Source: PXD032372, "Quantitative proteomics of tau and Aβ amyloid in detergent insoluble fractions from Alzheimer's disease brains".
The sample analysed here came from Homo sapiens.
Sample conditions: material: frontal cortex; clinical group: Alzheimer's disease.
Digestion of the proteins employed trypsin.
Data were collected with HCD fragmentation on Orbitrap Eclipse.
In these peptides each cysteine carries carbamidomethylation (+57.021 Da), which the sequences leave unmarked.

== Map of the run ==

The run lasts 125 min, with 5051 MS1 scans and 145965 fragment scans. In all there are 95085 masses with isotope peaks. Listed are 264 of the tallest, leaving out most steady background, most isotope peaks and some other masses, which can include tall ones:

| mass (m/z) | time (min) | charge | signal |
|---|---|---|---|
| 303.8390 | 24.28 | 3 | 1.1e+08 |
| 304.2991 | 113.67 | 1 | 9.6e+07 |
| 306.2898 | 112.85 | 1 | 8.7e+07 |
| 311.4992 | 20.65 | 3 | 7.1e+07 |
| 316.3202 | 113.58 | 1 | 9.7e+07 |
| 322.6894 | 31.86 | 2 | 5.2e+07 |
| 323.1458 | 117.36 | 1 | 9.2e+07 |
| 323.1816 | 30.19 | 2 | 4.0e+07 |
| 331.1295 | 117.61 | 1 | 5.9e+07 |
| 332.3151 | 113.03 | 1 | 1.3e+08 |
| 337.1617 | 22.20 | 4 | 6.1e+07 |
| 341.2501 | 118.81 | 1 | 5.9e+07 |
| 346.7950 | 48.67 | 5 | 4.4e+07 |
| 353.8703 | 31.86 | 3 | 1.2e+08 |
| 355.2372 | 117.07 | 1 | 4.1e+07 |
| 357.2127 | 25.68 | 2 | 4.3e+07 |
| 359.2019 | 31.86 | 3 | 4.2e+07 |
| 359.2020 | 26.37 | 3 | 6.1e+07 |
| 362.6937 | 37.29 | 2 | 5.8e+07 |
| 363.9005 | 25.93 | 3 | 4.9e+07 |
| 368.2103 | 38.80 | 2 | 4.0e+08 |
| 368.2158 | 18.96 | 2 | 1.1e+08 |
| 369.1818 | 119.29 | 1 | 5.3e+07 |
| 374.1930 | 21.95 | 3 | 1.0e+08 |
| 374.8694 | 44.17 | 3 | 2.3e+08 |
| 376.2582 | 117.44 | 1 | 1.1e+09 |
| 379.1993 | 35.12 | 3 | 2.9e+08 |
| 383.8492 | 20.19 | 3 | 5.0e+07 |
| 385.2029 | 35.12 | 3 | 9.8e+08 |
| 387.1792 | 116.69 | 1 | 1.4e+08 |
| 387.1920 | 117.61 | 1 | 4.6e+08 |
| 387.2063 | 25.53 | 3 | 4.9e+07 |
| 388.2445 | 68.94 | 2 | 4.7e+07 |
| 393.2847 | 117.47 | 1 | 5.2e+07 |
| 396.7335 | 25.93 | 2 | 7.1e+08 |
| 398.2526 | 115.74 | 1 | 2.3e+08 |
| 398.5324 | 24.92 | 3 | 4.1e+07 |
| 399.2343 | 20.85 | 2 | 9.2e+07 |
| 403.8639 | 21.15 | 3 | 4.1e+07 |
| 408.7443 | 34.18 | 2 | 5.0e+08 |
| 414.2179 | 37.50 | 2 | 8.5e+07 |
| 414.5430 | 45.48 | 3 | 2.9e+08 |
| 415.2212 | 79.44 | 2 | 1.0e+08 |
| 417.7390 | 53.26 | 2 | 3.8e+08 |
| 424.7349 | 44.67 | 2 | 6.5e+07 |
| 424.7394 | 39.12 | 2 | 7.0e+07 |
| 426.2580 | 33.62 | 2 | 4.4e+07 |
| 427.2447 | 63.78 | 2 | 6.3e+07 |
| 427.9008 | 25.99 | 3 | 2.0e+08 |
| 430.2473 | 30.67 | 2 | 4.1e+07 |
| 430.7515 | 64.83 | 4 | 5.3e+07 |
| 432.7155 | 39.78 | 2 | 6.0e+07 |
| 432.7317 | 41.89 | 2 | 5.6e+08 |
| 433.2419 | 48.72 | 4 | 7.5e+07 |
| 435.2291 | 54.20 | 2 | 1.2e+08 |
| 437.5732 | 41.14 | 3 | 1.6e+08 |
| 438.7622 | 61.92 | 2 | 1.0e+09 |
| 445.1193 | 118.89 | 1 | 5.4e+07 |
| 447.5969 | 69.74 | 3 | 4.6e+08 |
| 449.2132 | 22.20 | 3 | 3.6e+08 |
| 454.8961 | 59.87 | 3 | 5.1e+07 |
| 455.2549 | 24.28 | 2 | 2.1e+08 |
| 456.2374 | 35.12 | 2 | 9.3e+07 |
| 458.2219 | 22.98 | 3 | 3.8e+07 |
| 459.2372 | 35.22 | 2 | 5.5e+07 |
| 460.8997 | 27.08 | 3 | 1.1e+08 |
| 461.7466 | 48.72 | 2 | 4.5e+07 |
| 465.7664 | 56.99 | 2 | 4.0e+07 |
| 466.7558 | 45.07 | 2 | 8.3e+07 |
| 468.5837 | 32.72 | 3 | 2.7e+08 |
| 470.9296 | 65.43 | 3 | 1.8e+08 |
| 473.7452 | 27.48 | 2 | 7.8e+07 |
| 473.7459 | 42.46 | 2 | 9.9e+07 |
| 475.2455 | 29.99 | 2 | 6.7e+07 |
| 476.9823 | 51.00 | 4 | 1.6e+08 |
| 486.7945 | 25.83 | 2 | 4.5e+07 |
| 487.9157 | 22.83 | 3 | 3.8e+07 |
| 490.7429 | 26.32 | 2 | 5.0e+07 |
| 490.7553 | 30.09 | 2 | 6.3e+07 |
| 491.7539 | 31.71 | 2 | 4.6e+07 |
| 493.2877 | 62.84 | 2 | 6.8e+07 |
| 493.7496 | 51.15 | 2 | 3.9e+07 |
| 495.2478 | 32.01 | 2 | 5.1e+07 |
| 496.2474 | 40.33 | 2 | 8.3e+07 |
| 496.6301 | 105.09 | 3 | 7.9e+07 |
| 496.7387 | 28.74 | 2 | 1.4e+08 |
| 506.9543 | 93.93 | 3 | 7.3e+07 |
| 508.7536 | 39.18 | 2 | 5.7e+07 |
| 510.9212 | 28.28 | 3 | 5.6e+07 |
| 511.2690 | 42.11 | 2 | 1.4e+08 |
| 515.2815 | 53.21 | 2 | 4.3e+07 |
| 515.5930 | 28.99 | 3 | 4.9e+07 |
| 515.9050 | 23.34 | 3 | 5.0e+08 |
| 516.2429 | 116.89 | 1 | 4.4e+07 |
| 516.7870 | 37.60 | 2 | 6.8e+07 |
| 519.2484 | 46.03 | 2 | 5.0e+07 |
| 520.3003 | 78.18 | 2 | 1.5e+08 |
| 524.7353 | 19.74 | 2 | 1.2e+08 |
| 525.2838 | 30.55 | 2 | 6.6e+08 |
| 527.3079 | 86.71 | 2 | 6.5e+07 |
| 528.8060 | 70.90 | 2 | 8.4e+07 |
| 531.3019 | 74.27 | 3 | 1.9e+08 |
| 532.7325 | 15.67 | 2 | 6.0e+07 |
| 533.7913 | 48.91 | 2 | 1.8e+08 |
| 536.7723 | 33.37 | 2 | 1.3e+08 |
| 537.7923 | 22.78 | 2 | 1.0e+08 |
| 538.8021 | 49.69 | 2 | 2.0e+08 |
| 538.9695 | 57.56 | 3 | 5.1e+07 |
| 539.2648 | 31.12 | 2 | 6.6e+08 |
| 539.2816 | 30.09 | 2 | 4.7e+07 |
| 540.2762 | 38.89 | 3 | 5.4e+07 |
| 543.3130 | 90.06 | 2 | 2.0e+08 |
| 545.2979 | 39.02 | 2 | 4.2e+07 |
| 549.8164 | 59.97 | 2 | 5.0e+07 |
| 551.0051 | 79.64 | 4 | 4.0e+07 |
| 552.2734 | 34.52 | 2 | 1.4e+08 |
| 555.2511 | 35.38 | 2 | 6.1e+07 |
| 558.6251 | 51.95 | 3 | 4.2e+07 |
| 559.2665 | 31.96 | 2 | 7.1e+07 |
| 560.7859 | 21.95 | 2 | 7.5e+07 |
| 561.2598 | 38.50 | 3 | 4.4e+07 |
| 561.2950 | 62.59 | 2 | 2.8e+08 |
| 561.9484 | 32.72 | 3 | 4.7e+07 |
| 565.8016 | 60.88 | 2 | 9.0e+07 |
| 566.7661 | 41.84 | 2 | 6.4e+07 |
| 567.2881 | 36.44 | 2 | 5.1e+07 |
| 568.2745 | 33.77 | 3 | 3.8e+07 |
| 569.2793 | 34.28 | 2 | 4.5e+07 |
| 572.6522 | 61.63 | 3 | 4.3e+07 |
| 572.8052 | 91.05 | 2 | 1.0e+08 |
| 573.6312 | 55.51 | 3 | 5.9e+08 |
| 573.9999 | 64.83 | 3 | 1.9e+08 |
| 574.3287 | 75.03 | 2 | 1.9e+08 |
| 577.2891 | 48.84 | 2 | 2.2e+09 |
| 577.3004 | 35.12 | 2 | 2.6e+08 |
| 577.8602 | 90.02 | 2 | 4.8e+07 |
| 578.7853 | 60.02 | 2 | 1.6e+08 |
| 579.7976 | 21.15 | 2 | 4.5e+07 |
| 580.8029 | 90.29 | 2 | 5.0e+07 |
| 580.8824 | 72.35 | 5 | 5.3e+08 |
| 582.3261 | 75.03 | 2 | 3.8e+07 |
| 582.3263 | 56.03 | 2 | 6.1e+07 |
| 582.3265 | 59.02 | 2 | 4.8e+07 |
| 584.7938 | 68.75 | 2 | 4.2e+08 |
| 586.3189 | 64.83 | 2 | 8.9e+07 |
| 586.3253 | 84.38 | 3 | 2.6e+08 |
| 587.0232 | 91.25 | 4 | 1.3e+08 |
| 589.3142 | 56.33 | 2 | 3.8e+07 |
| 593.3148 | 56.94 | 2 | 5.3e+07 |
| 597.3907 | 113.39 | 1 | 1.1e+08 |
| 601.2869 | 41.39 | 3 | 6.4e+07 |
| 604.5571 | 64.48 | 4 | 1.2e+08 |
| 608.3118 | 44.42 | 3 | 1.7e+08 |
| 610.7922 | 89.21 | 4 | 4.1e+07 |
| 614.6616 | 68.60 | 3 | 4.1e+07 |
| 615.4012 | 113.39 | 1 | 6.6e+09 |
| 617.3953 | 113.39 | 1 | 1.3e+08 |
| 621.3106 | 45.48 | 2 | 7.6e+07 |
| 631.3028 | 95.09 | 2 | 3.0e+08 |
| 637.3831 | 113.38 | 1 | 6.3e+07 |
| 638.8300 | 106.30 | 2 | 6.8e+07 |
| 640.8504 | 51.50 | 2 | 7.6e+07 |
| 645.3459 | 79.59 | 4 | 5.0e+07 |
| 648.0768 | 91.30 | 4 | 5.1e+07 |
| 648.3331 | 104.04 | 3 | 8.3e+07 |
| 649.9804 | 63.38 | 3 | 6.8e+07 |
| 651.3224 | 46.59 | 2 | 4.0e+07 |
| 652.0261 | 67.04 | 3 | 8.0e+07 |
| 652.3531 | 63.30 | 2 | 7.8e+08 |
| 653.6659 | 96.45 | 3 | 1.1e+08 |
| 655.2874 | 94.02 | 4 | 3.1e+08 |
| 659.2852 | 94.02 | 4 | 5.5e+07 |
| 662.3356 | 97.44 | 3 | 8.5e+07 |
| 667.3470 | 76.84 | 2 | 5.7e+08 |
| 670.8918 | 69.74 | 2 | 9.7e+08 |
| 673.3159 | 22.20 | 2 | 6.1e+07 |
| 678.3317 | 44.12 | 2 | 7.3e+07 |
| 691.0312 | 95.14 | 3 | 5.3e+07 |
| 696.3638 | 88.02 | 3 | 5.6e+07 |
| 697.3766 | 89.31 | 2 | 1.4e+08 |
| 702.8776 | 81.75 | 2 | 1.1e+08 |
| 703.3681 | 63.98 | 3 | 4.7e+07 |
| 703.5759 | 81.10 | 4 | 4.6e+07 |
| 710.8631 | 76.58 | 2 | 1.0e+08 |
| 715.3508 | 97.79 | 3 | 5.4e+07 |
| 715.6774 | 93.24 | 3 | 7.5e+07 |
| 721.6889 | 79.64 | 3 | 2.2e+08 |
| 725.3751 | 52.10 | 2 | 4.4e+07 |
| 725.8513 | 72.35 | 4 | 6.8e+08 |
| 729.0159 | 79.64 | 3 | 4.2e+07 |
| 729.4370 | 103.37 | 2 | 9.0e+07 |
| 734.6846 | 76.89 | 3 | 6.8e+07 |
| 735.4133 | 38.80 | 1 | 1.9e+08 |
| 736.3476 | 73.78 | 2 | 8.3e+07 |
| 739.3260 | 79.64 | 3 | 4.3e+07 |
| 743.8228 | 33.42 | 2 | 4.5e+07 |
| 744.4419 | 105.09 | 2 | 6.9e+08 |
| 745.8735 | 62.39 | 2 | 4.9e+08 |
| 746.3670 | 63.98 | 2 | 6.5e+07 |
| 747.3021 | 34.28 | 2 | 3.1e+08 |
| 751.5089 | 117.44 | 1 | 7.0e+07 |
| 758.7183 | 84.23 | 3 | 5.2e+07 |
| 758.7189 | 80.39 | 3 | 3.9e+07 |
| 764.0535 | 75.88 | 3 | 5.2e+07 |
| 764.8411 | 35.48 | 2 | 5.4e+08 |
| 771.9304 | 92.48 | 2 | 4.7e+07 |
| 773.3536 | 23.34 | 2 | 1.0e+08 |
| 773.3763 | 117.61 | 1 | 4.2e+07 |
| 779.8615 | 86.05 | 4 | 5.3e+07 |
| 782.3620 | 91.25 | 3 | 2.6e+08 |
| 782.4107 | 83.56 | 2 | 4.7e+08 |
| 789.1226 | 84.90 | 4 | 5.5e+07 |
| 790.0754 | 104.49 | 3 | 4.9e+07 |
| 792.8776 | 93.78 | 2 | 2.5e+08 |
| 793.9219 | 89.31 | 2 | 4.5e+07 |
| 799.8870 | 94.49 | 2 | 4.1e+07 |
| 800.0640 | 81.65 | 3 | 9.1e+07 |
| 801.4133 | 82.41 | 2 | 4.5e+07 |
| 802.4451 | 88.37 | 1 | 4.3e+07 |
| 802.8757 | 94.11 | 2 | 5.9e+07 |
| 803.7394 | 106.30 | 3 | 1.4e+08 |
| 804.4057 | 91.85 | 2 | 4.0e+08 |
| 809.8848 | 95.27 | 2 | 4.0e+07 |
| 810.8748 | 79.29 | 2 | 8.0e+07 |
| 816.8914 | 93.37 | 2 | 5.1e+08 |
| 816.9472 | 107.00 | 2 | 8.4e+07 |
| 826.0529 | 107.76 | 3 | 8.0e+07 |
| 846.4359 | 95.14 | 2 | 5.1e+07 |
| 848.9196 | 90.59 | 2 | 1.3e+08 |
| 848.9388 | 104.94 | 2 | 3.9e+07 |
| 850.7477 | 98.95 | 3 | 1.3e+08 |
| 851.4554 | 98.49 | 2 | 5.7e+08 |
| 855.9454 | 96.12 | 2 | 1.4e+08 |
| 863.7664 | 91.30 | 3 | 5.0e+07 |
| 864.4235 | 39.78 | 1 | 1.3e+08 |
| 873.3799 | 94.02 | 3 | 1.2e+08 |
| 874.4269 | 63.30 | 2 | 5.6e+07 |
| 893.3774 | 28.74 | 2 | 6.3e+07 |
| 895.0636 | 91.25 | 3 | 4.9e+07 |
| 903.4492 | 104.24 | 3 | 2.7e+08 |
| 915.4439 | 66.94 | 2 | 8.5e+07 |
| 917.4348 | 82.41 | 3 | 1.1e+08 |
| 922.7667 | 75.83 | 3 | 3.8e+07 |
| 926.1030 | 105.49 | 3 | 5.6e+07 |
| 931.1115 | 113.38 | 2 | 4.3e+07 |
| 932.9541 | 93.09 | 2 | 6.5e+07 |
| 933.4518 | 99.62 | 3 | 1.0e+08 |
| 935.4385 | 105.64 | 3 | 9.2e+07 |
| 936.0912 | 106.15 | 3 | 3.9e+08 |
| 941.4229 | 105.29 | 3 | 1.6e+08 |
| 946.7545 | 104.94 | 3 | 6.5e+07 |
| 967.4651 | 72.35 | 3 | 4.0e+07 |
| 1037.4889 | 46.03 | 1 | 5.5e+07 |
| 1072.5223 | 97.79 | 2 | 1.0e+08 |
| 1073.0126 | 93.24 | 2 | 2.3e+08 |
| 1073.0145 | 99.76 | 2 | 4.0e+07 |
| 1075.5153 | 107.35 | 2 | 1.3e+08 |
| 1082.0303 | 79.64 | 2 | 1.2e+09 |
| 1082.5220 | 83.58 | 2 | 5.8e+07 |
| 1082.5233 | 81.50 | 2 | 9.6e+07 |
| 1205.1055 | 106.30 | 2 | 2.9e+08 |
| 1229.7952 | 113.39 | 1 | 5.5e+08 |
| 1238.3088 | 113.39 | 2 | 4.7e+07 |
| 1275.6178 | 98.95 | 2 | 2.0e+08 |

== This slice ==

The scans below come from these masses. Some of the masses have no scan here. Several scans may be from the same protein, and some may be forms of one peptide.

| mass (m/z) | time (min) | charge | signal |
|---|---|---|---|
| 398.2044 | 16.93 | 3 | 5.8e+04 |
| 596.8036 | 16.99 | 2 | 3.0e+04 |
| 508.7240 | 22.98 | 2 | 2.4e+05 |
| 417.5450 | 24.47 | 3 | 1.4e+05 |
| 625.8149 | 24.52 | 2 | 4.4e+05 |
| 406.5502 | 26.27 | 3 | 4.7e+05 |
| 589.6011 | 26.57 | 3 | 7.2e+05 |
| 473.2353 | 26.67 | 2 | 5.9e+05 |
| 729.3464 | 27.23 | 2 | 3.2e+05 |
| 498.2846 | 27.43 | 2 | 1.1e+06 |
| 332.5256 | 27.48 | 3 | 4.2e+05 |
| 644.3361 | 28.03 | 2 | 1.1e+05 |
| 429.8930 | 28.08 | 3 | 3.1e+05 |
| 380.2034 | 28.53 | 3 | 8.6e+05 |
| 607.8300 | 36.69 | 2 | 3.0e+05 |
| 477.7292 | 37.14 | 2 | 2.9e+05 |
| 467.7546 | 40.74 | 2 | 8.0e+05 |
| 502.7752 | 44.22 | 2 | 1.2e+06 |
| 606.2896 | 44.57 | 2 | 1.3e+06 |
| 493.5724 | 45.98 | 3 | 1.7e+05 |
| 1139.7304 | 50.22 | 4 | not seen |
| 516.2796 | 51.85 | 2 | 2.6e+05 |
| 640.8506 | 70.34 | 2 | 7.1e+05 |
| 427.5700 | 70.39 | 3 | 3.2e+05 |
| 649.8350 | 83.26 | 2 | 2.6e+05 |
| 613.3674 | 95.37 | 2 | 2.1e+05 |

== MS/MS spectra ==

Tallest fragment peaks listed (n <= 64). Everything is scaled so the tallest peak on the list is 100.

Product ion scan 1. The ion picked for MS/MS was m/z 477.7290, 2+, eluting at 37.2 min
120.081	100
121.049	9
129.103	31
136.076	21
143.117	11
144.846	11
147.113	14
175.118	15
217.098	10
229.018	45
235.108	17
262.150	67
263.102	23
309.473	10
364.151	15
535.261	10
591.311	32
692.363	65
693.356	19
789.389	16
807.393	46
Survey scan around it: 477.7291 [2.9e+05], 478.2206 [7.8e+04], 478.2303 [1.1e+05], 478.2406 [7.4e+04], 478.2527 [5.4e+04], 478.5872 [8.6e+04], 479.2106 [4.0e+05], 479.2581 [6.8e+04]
Leading candidate: FDTLTDSR
Conf.: 99%
Peaks accounted for:
y(1)	175.118
y(2)	262.150
y(5)	591.311
y(6)	692.363
y(7)	807.393
b(2)	263.102
b(3)	364.151
y(7)-H2O	789.389
a(2)	235.108
immonium F	120.081

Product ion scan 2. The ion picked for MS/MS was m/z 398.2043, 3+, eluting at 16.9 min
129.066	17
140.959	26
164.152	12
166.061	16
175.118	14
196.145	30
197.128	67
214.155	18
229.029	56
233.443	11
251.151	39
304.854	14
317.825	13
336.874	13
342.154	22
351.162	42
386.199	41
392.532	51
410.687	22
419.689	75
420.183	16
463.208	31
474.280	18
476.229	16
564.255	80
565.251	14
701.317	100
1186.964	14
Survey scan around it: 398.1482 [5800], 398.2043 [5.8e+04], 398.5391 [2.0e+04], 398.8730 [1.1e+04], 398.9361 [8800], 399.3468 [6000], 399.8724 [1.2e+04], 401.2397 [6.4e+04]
Leading candidate: QILHHTCQR
Conf.: 99%
Peaks accounted for:
y(1)	175.118
y(3)	463.208
y(4)	564.255
y(5)	701.317
y(5)^2	351.162
y(6)^2	419.689
y(7)^2	476.229
y(7)^3	317.825
y(5)-H2O^2	342.154
y(6)-H2O^2	410.687
b(4)-H2O	474.280
a(2)	214.155
precursor-NH3^3	392.532
LH internal	251.151

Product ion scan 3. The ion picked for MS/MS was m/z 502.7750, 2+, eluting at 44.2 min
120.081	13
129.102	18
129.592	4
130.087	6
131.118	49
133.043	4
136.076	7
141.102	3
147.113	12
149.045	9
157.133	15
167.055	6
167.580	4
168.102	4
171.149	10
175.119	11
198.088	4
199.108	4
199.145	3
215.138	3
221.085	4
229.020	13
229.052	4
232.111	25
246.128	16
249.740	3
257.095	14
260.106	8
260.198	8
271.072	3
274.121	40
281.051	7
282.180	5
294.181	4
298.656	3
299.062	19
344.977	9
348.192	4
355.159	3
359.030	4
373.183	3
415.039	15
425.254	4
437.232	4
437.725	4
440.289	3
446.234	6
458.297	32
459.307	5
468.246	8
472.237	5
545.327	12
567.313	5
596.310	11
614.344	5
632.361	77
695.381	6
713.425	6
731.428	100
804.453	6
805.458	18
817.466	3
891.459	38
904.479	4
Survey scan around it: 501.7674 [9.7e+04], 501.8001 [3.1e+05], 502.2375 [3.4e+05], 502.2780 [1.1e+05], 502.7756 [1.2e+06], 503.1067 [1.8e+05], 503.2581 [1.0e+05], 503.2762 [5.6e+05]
Leading candidate: LCVSSPTIK
Conf.: 99%
Peaks accounted for:
y(1)	147.113
y(2)	260.198
y(4)	458.297
y(5)	545.327
y(6)	632.361
y(7)	731.428
y(8)	891.459
y(8)^2	446.234
b(2)	274.121
y(1)-H2O	129.102
y(1)-NH3	130.087
y(4)-H2O	440.289
y(6)-H2O	614.344
y(7)-H2O	713.425
y(8)-H2O^2	437.232
y(8)-NH3^2	437.725
a(2)	246.128
PT internal	199.108
TI internal	215.138
CV-CO internal	232.111
CV internal	260.106
immonium C(cam)	133.043

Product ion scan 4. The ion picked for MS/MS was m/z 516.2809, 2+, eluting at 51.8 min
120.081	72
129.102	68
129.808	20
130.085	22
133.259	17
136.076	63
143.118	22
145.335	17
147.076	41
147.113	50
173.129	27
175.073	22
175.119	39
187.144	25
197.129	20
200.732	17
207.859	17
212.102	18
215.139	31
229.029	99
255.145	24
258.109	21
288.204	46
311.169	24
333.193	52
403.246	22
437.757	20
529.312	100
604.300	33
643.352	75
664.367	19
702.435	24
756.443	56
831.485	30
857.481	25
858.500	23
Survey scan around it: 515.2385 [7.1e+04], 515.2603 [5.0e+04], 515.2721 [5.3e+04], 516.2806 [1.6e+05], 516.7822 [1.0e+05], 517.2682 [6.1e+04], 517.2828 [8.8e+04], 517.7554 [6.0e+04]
Leading candidate: SSTLNPVWK
Conf.: 99%
Peaks accounted for:
y(1)	147.113
y(2)	333.193
y(4)	529.312
y(5)	643.352
y(6)	756.443
y(7)	857.481
b(2)	175.073
y(1)-H2O	129.102
y(1)-NH3	130.085
b(3)-H2O	258.109
a(2)	147.076
NPV internal	311.169

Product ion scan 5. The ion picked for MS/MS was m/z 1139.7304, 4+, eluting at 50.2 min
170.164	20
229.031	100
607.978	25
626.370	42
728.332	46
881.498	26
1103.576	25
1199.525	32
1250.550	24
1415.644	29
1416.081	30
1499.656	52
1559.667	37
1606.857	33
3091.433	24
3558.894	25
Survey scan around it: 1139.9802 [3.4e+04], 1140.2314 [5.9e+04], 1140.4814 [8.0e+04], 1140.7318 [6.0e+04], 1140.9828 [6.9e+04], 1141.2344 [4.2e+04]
Leading candidate: RQQDAEIEDNTNGSPASEDTPEEEEEEEEEEEPASPPERK
Conf.: 60%
Peaks accounted for:
y(5)	626.370
y(8)	881.498
y(26)^2	1499.656
b(6)	728.332
b(10)	1199.525

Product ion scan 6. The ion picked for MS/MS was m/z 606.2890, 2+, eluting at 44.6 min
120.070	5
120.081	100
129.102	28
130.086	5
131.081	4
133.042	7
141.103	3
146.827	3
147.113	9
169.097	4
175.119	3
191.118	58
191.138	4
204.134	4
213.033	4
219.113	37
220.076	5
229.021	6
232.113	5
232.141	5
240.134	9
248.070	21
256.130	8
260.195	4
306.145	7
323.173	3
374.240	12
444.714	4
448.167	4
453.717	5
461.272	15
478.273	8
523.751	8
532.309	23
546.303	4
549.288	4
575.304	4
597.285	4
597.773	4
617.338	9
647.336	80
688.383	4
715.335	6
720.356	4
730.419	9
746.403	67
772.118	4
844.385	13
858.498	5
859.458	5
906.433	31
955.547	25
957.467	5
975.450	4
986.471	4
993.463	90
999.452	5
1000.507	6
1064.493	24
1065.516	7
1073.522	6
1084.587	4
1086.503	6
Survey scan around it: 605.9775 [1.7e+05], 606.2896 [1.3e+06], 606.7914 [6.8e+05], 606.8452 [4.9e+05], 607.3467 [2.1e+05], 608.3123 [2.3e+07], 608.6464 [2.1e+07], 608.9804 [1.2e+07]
Leading candidate: FASCVDASGGLK
Conf.: 99%
Peaks accounted for:
y(1)	147.113
y(2)	260.195
y(4)	374.240
y(5)	461.272
y(6)	532.309
y(7)	647.336
y(8)	746.403
y(9)	906.433
y(9)^2	453.717
y(10)	993.463
y(11)	1064.493
b(2)	219.113
b(3)	306.145
y(1)-H2O	129.102
y(1)-NH3	130.086
y(9)-H2O^2	444.714
y(10)-H2O	975.450
y(11)-H2O^2	523.751
b(4)-H2O	448.167
a(2)	191.118
precursor-H2O^2	597.285
precursor-NH3^2	597.773
SC-CO internal	220.076
SC internal	248.070
immonium F	120.081
immonium C(cam)	133.042
Probably co-isolated: SNRDELELELAENRK/3 at m/z 605.98, with y(4) 546.303, y(5) 617.338, b(6) 715.335, y(6) 730.419, b(7) 844.385, y(7) 859.458, b(8) 957.467, b(9) 1086.503

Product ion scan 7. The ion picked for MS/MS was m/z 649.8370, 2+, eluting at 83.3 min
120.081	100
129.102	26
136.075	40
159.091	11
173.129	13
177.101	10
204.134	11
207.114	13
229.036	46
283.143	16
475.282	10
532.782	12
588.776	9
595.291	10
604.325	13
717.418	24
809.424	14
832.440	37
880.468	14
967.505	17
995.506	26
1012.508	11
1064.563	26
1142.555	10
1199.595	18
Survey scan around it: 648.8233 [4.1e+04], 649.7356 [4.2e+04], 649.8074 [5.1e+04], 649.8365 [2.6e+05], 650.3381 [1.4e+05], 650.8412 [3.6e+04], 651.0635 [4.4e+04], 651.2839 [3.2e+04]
Leading candidate: VGFYDIEGTLGK
Conf.: 99%
Peaks accounted for:
y(2)	204.134
y(5)	475.282
y(6)	604.325
y(7)	717.418
y(8)	832.440
y(9)	995.506
y(10)	1142.555
y(11)	1199.595
a(2)	129.102
immonium F	120.081
immonium Y	136.075

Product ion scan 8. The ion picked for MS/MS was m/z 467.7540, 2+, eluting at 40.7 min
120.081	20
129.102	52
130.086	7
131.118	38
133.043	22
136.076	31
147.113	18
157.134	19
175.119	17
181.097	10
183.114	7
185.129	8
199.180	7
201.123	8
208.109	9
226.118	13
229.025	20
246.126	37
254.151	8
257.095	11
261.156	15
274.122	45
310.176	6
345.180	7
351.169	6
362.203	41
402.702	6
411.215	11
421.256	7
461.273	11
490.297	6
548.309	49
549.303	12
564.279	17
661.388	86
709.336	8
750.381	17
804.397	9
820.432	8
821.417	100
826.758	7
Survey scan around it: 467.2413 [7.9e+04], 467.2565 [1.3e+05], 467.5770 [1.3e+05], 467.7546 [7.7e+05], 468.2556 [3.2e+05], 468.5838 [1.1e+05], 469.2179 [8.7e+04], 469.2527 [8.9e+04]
Leading candidate: ICLSVTNK
Conf.: 99%
Peaks accounted for:
y(1)	147.113
y(2)	261.156
y(3)	362.203
y(4)	461.273
y(5)	548.309
y(6)	661.388
y(7)	821.417
y(7)^2	411.215
b(2)	274.122
y(1)-H2O	129.102
y(1)-NH3	130.086
y(3)-NH3	345.180
y(7)-NH3	804.397
y(7)-NH3^2	402.702
a(2)	246.126
LS-H2O internal	183.114
LS internal	201.123
immonium C(cam)	133.043

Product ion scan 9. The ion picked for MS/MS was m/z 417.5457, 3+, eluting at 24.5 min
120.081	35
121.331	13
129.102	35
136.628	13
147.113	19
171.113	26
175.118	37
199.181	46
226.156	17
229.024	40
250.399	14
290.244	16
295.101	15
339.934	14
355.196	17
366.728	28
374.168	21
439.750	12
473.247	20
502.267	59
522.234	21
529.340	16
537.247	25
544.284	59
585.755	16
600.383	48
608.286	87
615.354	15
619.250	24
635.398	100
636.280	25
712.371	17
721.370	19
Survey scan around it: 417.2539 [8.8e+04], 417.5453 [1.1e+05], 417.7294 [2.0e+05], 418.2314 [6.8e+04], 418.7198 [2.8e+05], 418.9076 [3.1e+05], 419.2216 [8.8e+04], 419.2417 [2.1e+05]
Leading candidate: KPEFINCQSK
Conf.: 99%
Peaks accounted for:
y(1)	147.113
y(4)	522.234
y(5)	636.280
b(2)	226.156
b(3)	355.196
b(4)	502.267
b(5)	615.354
y(1)-H2O	129.102
y(5)-NH3	619.250
b(6)-NH3	712.371
immonium F	120.081

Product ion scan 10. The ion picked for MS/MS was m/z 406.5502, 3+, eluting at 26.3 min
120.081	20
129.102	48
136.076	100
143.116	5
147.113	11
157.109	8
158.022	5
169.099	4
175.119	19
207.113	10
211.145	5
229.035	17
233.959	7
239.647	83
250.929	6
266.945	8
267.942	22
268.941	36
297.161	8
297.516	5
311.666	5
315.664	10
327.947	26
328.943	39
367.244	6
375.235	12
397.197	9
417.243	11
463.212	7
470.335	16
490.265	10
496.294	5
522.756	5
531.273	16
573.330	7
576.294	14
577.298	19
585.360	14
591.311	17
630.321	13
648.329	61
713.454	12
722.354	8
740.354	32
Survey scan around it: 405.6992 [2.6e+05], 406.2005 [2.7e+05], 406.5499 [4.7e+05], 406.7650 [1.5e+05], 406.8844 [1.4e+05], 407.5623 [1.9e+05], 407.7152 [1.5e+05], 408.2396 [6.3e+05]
Leading candidate: RPLEEDFRR
Conf.: 99%
Peaks accounted for:
y(1)	175.119
y(3)^2	239.647
y(4)^2	297.161
y(5)	722.354
y(8)^2	531.273
b(3)	367.244
b(4)	496.294
b(6)	740.354
y(1)-H2O	157.109
y(4)-NH3	576.294
y(8)-NH3^2	522.756
immonium F	120.081

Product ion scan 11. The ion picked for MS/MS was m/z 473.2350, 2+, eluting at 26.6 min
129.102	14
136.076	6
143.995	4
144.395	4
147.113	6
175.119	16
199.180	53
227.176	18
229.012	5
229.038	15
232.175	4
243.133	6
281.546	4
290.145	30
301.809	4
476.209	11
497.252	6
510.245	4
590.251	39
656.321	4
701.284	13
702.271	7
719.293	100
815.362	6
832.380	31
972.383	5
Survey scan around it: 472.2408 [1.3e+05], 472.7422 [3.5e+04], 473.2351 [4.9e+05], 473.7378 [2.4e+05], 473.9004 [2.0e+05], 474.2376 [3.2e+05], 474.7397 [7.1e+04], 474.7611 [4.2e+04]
Leading candidate: LLENADDR
Conf.: 99%
Peaks accounted for:
y(1)	175.119
y(2)	290.145
y(4)	476.209
y(5)	590.251
y(6)	719.293
y(7)	832.380
b(2)	227.176
b(6)	656.321
y(6)-H2O	701.284
y(6)-NH3	702.271
a(2)	199.180
LE internal	243.133

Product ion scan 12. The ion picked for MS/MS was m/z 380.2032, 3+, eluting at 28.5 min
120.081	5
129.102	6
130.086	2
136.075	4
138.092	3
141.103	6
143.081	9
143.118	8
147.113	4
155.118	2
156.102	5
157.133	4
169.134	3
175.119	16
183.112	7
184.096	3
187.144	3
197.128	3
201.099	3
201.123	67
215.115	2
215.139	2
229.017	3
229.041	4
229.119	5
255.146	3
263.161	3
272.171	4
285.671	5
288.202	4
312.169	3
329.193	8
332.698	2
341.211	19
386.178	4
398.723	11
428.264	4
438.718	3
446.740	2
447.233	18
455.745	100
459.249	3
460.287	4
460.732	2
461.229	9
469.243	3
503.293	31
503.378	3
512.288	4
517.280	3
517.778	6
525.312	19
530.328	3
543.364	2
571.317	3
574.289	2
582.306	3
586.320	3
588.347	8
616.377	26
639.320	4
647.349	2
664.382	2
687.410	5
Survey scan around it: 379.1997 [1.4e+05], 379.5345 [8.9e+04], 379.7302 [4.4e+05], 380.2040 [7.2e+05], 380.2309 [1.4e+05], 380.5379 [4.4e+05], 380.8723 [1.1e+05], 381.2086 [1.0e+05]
Leading candidate: DLNDRPVGPR
Conf.: 99%
Peaks accounted for:
y(1)	175.119
y(2)	272.171
y(3)	329.193
y(4)	428.264
y(5)	525.312
y(5)^2	263.161
y(6)^2	341.211
y(7)^2	398.723
y(8)^2	455.745
y(9)^2	512.288
b(2)	229.119
y(2)-NH3	255.146
y(3)-NH3	312.169
y(6)-NH3	664.382
y(6)-NH3^2	332.698
y(8)-H2O^2	446.740
y(8)-NH3^2	447.233
a(2)	201.123
PV-CO internal	169.134
PV internal	197.128
NDR internal	386.178

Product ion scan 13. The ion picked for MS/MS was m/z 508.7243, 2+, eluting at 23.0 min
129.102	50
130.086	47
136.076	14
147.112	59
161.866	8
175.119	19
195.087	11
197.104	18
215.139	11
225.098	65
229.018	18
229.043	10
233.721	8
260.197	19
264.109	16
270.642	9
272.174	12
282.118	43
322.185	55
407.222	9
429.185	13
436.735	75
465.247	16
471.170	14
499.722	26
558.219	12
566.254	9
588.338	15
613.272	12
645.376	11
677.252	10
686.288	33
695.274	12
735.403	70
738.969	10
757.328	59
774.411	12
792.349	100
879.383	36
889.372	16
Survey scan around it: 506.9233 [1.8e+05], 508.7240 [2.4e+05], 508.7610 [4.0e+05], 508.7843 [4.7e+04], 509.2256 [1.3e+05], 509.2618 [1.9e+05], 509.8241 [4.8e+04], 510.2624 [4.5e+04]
Leading candidate: HSPEEDFR
Conf.: 99%
Peaks accounted for:
y(1)	175.119
y(2)	322.185
y(4)	566.254
y(6)	792.349
y(7)	879.383
b(2)	225.098
b(6)	695.274
b(6)-H2O	677.252
a(2)	197.104
precursor-H2O^2	499.722
PEED internal	471.170
Probably co-isolated: SGHFEQAIK/2 at m/z 508.76, with y(1) 147.112, y(2) 260.197, b(3) 282.118, b(4) 429.185, y(5) 588.338, b(6) 686.288, y(6) 735.403, b(7) 757.328

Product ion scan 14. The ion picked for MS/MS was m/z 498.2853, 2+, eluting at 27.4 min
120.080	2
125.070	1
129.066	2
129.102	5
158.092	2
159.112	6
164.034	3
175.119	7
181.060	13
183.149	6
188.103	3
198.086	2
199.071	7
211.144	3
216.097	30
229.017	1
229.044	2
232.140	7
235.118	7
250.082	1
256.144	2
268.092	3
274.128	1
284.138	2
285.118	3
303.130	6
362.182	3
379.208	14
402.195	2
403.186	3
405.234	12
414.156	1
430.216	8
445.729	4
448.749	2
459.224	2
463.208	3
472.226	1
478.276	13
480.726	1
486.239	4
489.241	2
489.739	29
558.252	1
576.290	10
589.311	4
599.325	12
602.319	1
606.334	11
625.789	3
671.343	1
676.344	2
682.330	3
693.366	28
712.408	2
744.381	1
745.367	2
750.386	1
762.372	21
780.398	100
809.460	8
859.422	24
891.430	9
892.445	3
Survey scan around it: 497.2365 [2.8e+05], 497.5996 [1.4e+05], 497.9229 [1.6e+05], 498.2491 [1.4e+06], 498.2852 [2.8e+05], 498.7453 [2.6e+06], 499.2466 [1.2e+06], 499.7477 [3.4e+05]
Leading candidate: SVPIISHSR
Conf.: 90%
Peaks accounted for:
y(1)	175.119
y(4)	486.239
y(5)	599.325
y(6)	712.408
y(7)	809.460
y(7)^2	405.234
y(1)-NH3	158.092
a(2)	159.112
Probably co-isolated: HPWICQR/2 at m/z 498.75, with b(2) 235.118, y(3) 463.208, y(4) 576.290, y(5) 762.372, y(6) 859.422

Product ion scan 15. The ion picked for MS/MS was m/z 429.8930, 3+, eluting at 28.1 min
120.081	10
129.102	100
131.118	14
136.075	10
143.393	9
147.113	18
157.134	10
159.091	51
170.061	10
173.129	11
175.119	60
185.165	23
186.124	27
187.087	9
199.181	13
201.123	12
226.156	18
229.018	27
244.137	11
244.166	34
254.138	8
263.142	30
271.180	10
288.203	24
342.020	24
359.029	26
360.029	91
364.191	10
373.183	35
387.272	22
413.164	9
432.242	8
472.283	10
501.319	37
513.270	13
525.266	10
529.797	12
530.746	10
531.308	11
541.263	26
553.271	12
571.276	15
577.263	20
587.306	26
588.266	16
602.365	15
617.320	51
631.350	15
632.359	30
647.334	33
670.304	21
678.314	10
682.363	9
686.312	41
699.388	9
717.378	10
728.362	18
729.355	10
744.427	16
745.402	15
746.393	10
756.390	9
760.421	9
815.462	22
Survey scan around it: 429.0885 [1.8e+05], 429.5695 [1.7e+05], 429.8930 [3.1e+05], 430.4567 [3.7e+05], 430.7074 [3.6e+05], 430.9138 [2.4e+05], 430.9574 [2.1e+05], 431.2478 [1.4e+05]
Leading candidate: SREPTDTNVLR
Conf.: 99%
Peaks accounted for:
y(1)	175.119
y(2)	288.203
y(3)	387.272
y(4)	501.319
y(5)	602.365
y(6)	717.378
b(2)	244.137
b(3)	373.183
b(5)	571.276
b(6)	686.312
y(2)-NH3	271.180
y(6)-H2O	699.388
b(5)-H2O	553.271
Probably co-isolated: KPAEDEWGKTPDAM[Oxidation]K/4 at m/z 430.46, with y(1) 147.113, b(2) 226.156, b(5) 541.263, y(5) 577.263, b(6) 670.304, y(6) 678.314

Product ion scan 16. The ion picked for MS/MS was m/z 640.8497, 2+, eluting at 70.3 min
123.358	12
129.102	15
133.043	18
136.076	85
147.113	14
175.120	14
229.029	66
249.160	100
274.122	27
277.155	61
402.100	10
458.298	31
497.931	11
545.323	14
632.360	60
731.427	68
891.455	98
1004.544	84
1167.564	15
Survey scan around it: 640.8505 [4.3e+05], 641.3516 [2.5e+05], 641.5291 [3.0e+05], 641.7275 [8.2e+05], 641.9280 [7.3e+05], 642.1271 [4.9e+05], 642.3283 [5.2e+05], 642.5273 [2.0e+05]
Compared with scan 3, the neutral mass is about 276.15 Da heavier. Shared peaks include scan 3's y(1), y(4), y(5), y(6), y(7) and y(8).
Leading candidate: LYLCVSSPTIK
Conf.: 99%
Peaks accounted for:
y(1)	147.113
y(4)	458.298
y(5)	545.323
y(6)	632.360
y(7)	731.427
y(8)	891.455
y(9)	1004.544
b(2)	277.155
y(1)-H2O	129.102
a(2)	249.160
LC internal	274.122
immonium C(cam)	133.043
immonium Y	136.076

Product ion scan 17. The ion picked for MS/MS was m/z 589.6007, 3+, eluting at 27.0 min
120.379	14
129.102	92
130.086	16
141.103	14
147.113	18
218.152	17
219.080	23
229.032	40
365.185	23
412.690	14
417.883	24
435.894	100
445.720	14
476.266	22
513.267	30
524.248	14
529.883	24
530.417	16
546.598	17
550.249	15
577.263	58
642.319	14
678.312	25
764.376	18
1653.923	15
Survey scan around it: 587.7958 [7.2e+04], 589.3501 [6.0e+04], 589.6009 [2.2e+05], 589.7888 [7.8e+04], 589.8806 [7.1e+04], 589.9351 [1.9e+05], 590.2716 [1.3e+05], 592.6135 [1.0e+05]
Leading candidate: not identified

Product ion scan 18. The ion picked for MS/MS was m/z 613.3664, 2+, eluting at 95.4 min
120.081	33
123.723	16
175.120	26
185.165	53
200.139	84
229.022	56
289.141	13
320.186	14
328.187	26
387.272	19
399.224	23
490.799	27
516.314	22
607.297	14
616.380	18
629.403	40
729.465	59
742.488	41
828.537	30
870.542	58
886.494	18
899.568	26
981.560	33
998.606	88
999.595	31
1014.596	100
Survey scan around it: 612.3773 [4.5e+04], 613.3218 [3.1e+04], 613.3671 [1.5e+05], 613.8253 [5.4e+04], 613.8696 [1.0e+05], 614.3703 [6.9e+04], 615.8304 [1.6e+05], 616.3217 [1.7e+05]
Leading candidate: NIQQLIELVR
Conf.: 99%
Peaks accounted for:
y(1)	175.120
y(3)	387.272
y(4)	516.314
y(5)	629.403
y(6)	742.488
y(7)	870.542
y(8)	998.606
y(8)-H2O^2	490.799
a(2)	200.139

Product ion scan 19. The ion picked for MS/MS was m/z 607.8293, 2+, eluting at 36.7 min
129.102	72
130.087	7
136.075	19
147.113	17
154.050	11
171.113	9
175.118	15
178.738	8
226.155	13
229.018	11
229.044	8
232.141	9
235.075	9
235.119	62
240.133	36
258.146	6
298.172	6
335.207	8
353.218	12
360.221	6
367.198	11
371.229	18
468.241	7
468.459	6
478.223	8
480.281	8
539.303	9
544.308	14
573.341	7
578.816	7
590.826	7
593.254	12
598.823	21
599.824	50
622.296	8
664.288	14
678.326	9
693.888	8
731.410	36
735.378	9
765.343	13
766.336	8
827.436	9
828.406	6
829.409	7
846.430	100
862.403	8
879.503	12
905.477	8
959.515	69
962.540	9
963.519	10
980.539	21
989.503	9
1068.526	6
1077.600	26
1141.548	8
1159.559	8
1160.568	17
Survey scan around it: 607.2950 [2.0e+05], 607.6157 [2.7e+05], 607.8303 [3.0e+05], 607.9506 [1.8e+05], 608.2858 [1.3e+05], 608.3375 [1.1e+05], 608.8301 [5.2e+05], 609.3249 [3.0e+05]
Leading candidate: HPTTGQILGYK
Conf.: 99%
Peaks accounted for:
y(1)	147.113
y(3)	367.198
y(4)	480.281
y(8)	879.503
y(9)	980.539
y(10)	1077.600
y(10)^2	539.303
b(2)	235.119
b(6)	622.296
b(7)	735.378
b(9)	905.477
y(1)-H2O	129.102
y(1)-NH3	130.087
y(9)-H2O	962.540
y(9)-NH3	963.519
precursor-H2O^2	598.823
immonium Y	136.075
Probably co-isolated: SM[Oxidation]SDPKPLSPTADESSR/3 at m/z 607.61, with y(1) 175.118, b(2) 235.075, y(4) 478.223, y(5) 593.254, y(6) 664.288, y(11) 1159.559

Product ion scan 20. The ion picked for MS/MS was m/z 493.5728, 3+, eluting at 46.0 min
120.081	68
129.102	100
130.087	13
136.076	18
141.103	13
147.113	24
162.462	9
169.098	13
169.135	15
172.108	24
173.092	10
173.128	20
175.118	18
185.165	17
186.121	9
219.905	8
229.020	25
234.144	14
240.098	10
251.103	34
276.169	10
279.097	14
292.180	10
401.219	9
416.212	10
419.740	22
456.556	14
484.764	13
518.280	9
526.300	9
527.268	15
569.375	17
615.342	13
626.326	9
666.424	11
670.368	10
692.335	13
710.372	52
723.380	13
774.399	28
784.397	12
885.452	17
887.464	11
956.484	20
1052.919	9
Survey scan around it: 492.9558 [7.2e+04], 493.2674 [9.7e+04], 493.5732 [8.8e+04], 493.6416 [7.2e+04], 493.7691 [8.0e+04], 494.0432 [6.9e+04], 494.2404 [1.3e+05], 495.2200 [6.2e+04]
Leading candidate: DYFPATNSTAVHR
Conf.: 99%
Peaks accounted for:
y(1)	175.118
y(6)	670.368
y(7)	784.397
y(8)	885.452
y(9)	956.484
y(10)^2	527.268
b(2)	279.097
y(10)-H2O^2	518.280
a(2)	251.103
immonium F	120.081
immonium Y	136.076

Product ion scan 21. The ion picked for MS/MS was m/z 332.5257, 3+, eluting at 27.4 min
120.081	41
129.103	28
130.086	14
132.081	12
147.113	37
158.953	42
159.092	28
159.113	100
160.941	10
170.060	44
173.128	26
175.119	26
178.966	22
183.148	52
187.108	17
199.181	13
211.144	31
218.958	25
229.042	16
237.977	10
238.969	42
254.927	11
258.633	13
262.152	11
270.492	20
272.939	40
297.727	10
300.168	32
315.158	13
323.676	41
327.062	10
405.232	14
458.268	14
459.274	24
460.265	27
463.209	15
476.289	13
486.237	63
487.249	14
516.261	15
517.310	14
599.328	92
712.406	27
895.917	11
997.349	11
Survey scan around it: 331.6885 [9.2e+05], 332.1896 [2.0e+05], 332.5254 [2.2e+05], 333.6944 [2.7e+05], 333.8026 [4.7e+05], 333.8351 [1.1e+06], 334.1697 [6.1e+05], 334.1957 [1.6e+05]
Same neutral mass as scan 14, at another charge and at about the same time. The peaks in common include scan 14's y(1), y(4), y(5), y(6) and y(7)^2.
Leading candidate: SVPIISHSR
Conf.: 99%
Peaks accounted for:
y(1)	175.119
y(2)	262.152
y(4)	486.237
y(5)	599.328
y(5)^2	300.168
y(6)	712.406
y(7)^2	405.232
y(7)^3	270.492
b(2)	187.108
a(2)	159.113

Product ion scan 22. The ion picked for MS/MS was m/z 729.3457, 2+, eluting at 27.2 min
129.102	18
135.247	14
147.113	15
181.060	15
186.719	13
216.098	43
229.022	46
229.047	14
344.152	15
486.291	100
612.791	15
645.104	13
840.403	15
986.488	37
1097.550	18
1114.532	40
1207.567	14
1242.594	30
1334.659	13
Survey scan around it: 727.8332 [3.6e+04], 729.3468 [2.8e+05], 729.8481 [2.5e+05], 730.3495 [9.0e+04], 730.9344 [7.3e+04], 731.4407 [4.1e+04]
Leading candidate: SQQQEQQDPLEK
Conf.: 90%
Peaks accounted for:
y(1)	147.113
y(4)	486.291
y(8)	986.488
y(9)	1114.532
y(10)	1242.594
b(2)	216.098
b(3)	344.152
y(1)-H2O	129.102
y(7)-NH3	840.403
y(10)-H2O^2	612.791

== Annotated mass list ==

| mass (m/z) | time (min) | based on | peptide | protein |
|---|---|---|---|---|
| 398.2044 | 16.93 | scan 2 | QILHHTCQR | STXBP6 |
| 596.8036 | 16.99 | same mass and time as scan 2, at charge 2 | QILHHTCQR | STXBP6 |
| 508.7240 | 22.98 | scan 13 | HSPEEDFR | RBM12B |
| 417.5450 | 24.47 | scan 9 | KPEFINCQSK | STXBP6 |
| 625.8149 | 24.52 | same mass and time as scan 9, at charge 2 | KPEFINCQSK | STXBP6 |
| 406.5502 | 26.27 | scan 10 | RPLEEDFRR | RBM12B |
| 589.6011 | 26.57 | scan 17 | unknown | - |
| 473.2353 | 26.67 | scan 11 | LLENADDR | NGEF |
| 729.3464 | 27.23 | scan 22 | SQQQEQQDPLEK | CPEB4 |
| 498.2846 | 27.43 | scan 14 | SVPIISHSR | NGEF |
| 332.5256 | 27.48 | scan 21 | SVPIISHSR | NGEF |
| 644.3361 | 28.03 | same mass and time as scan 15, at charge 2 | SREPTDTNVLR | TTC9B |
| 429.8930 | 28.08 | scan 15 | SREPTDTNVLR | TTC9B |
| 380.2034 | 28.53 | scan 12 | DLNDRPVGPR | RBM12B |
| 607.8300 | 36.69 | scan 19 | HPTTGQILGYK | SKIC2 |
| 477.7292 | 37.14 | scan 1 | FDTLTDSR | GUCY1B1 |
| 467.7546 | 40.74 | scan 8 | ICLSVTNK | STXBP6 |
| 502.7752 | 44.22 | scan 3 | LCVSSPTIK | CPEB4 (or a close relative) |
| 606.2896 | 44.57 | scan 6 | FASCVDASGGLK | RBM12B |
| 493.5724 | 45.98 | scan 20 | DYFPATNSTAVHR | BAIAP3 |
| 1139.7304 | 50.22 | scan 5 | RQQDAEIEDNTNGSPASEDTPEEEEEEEEEEEPASPPERK (uncertain) | NGEF, if the peptide is right |
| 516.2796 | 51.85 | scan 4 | SSTLNPVWK | BAIAP3 |
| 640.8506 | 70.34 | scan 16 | LYLCVSSPTIK | CPEB4 (or a close relative) |
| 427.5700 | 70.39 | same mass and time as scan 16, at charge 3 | LYLCVSSPTIK | CPEB4 (or a close relative) |
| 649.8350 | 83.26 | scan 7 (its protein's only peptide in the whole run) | VGFYDIEGTLGK | SIK2 (rests on one peptide) |
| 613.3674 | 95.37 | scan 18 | NIQQLIELVR | URGCP |

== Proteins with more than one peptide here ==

- Scans 2, 8 and 9: 3 peptides of Syntaxin-binding protein 6 (STXBP6, Q8NFX7). These scans cover residues 48-55, 124-132 and 138-147 of its 210 residues.
- Scans 3, 16 and 22: 3 peptides of Cytoplasmic polyadenylation element-binding protein 4 (CPEB4, Q17RY0). These scans cover residues 82-93 and 542-552 of its 729 residues. 2 of the peptides could also come from a close relative.
- Scans 4 and 20: 2 peptides of BAI1-associated protein 3 (BAIAP3, O94812). These scans cover residues 266-274 and 521-533 of its 1187 residues.
- Scans 6, 10, 12 and 13: 4 peptides of RNA-binding protein 12B (RBM12B, Q8IXT5). These scans cover residues 201-212, 629-637, 709-716 and 985-994 of its 1001 residues.
- Scans 11, 14 and 21: 2 peptides of Ephexin-1 (NGEF, Q8N5V2). These scans cover residues 480-488 and 568-575 of its 710 residues. Scan 5 may belong here too.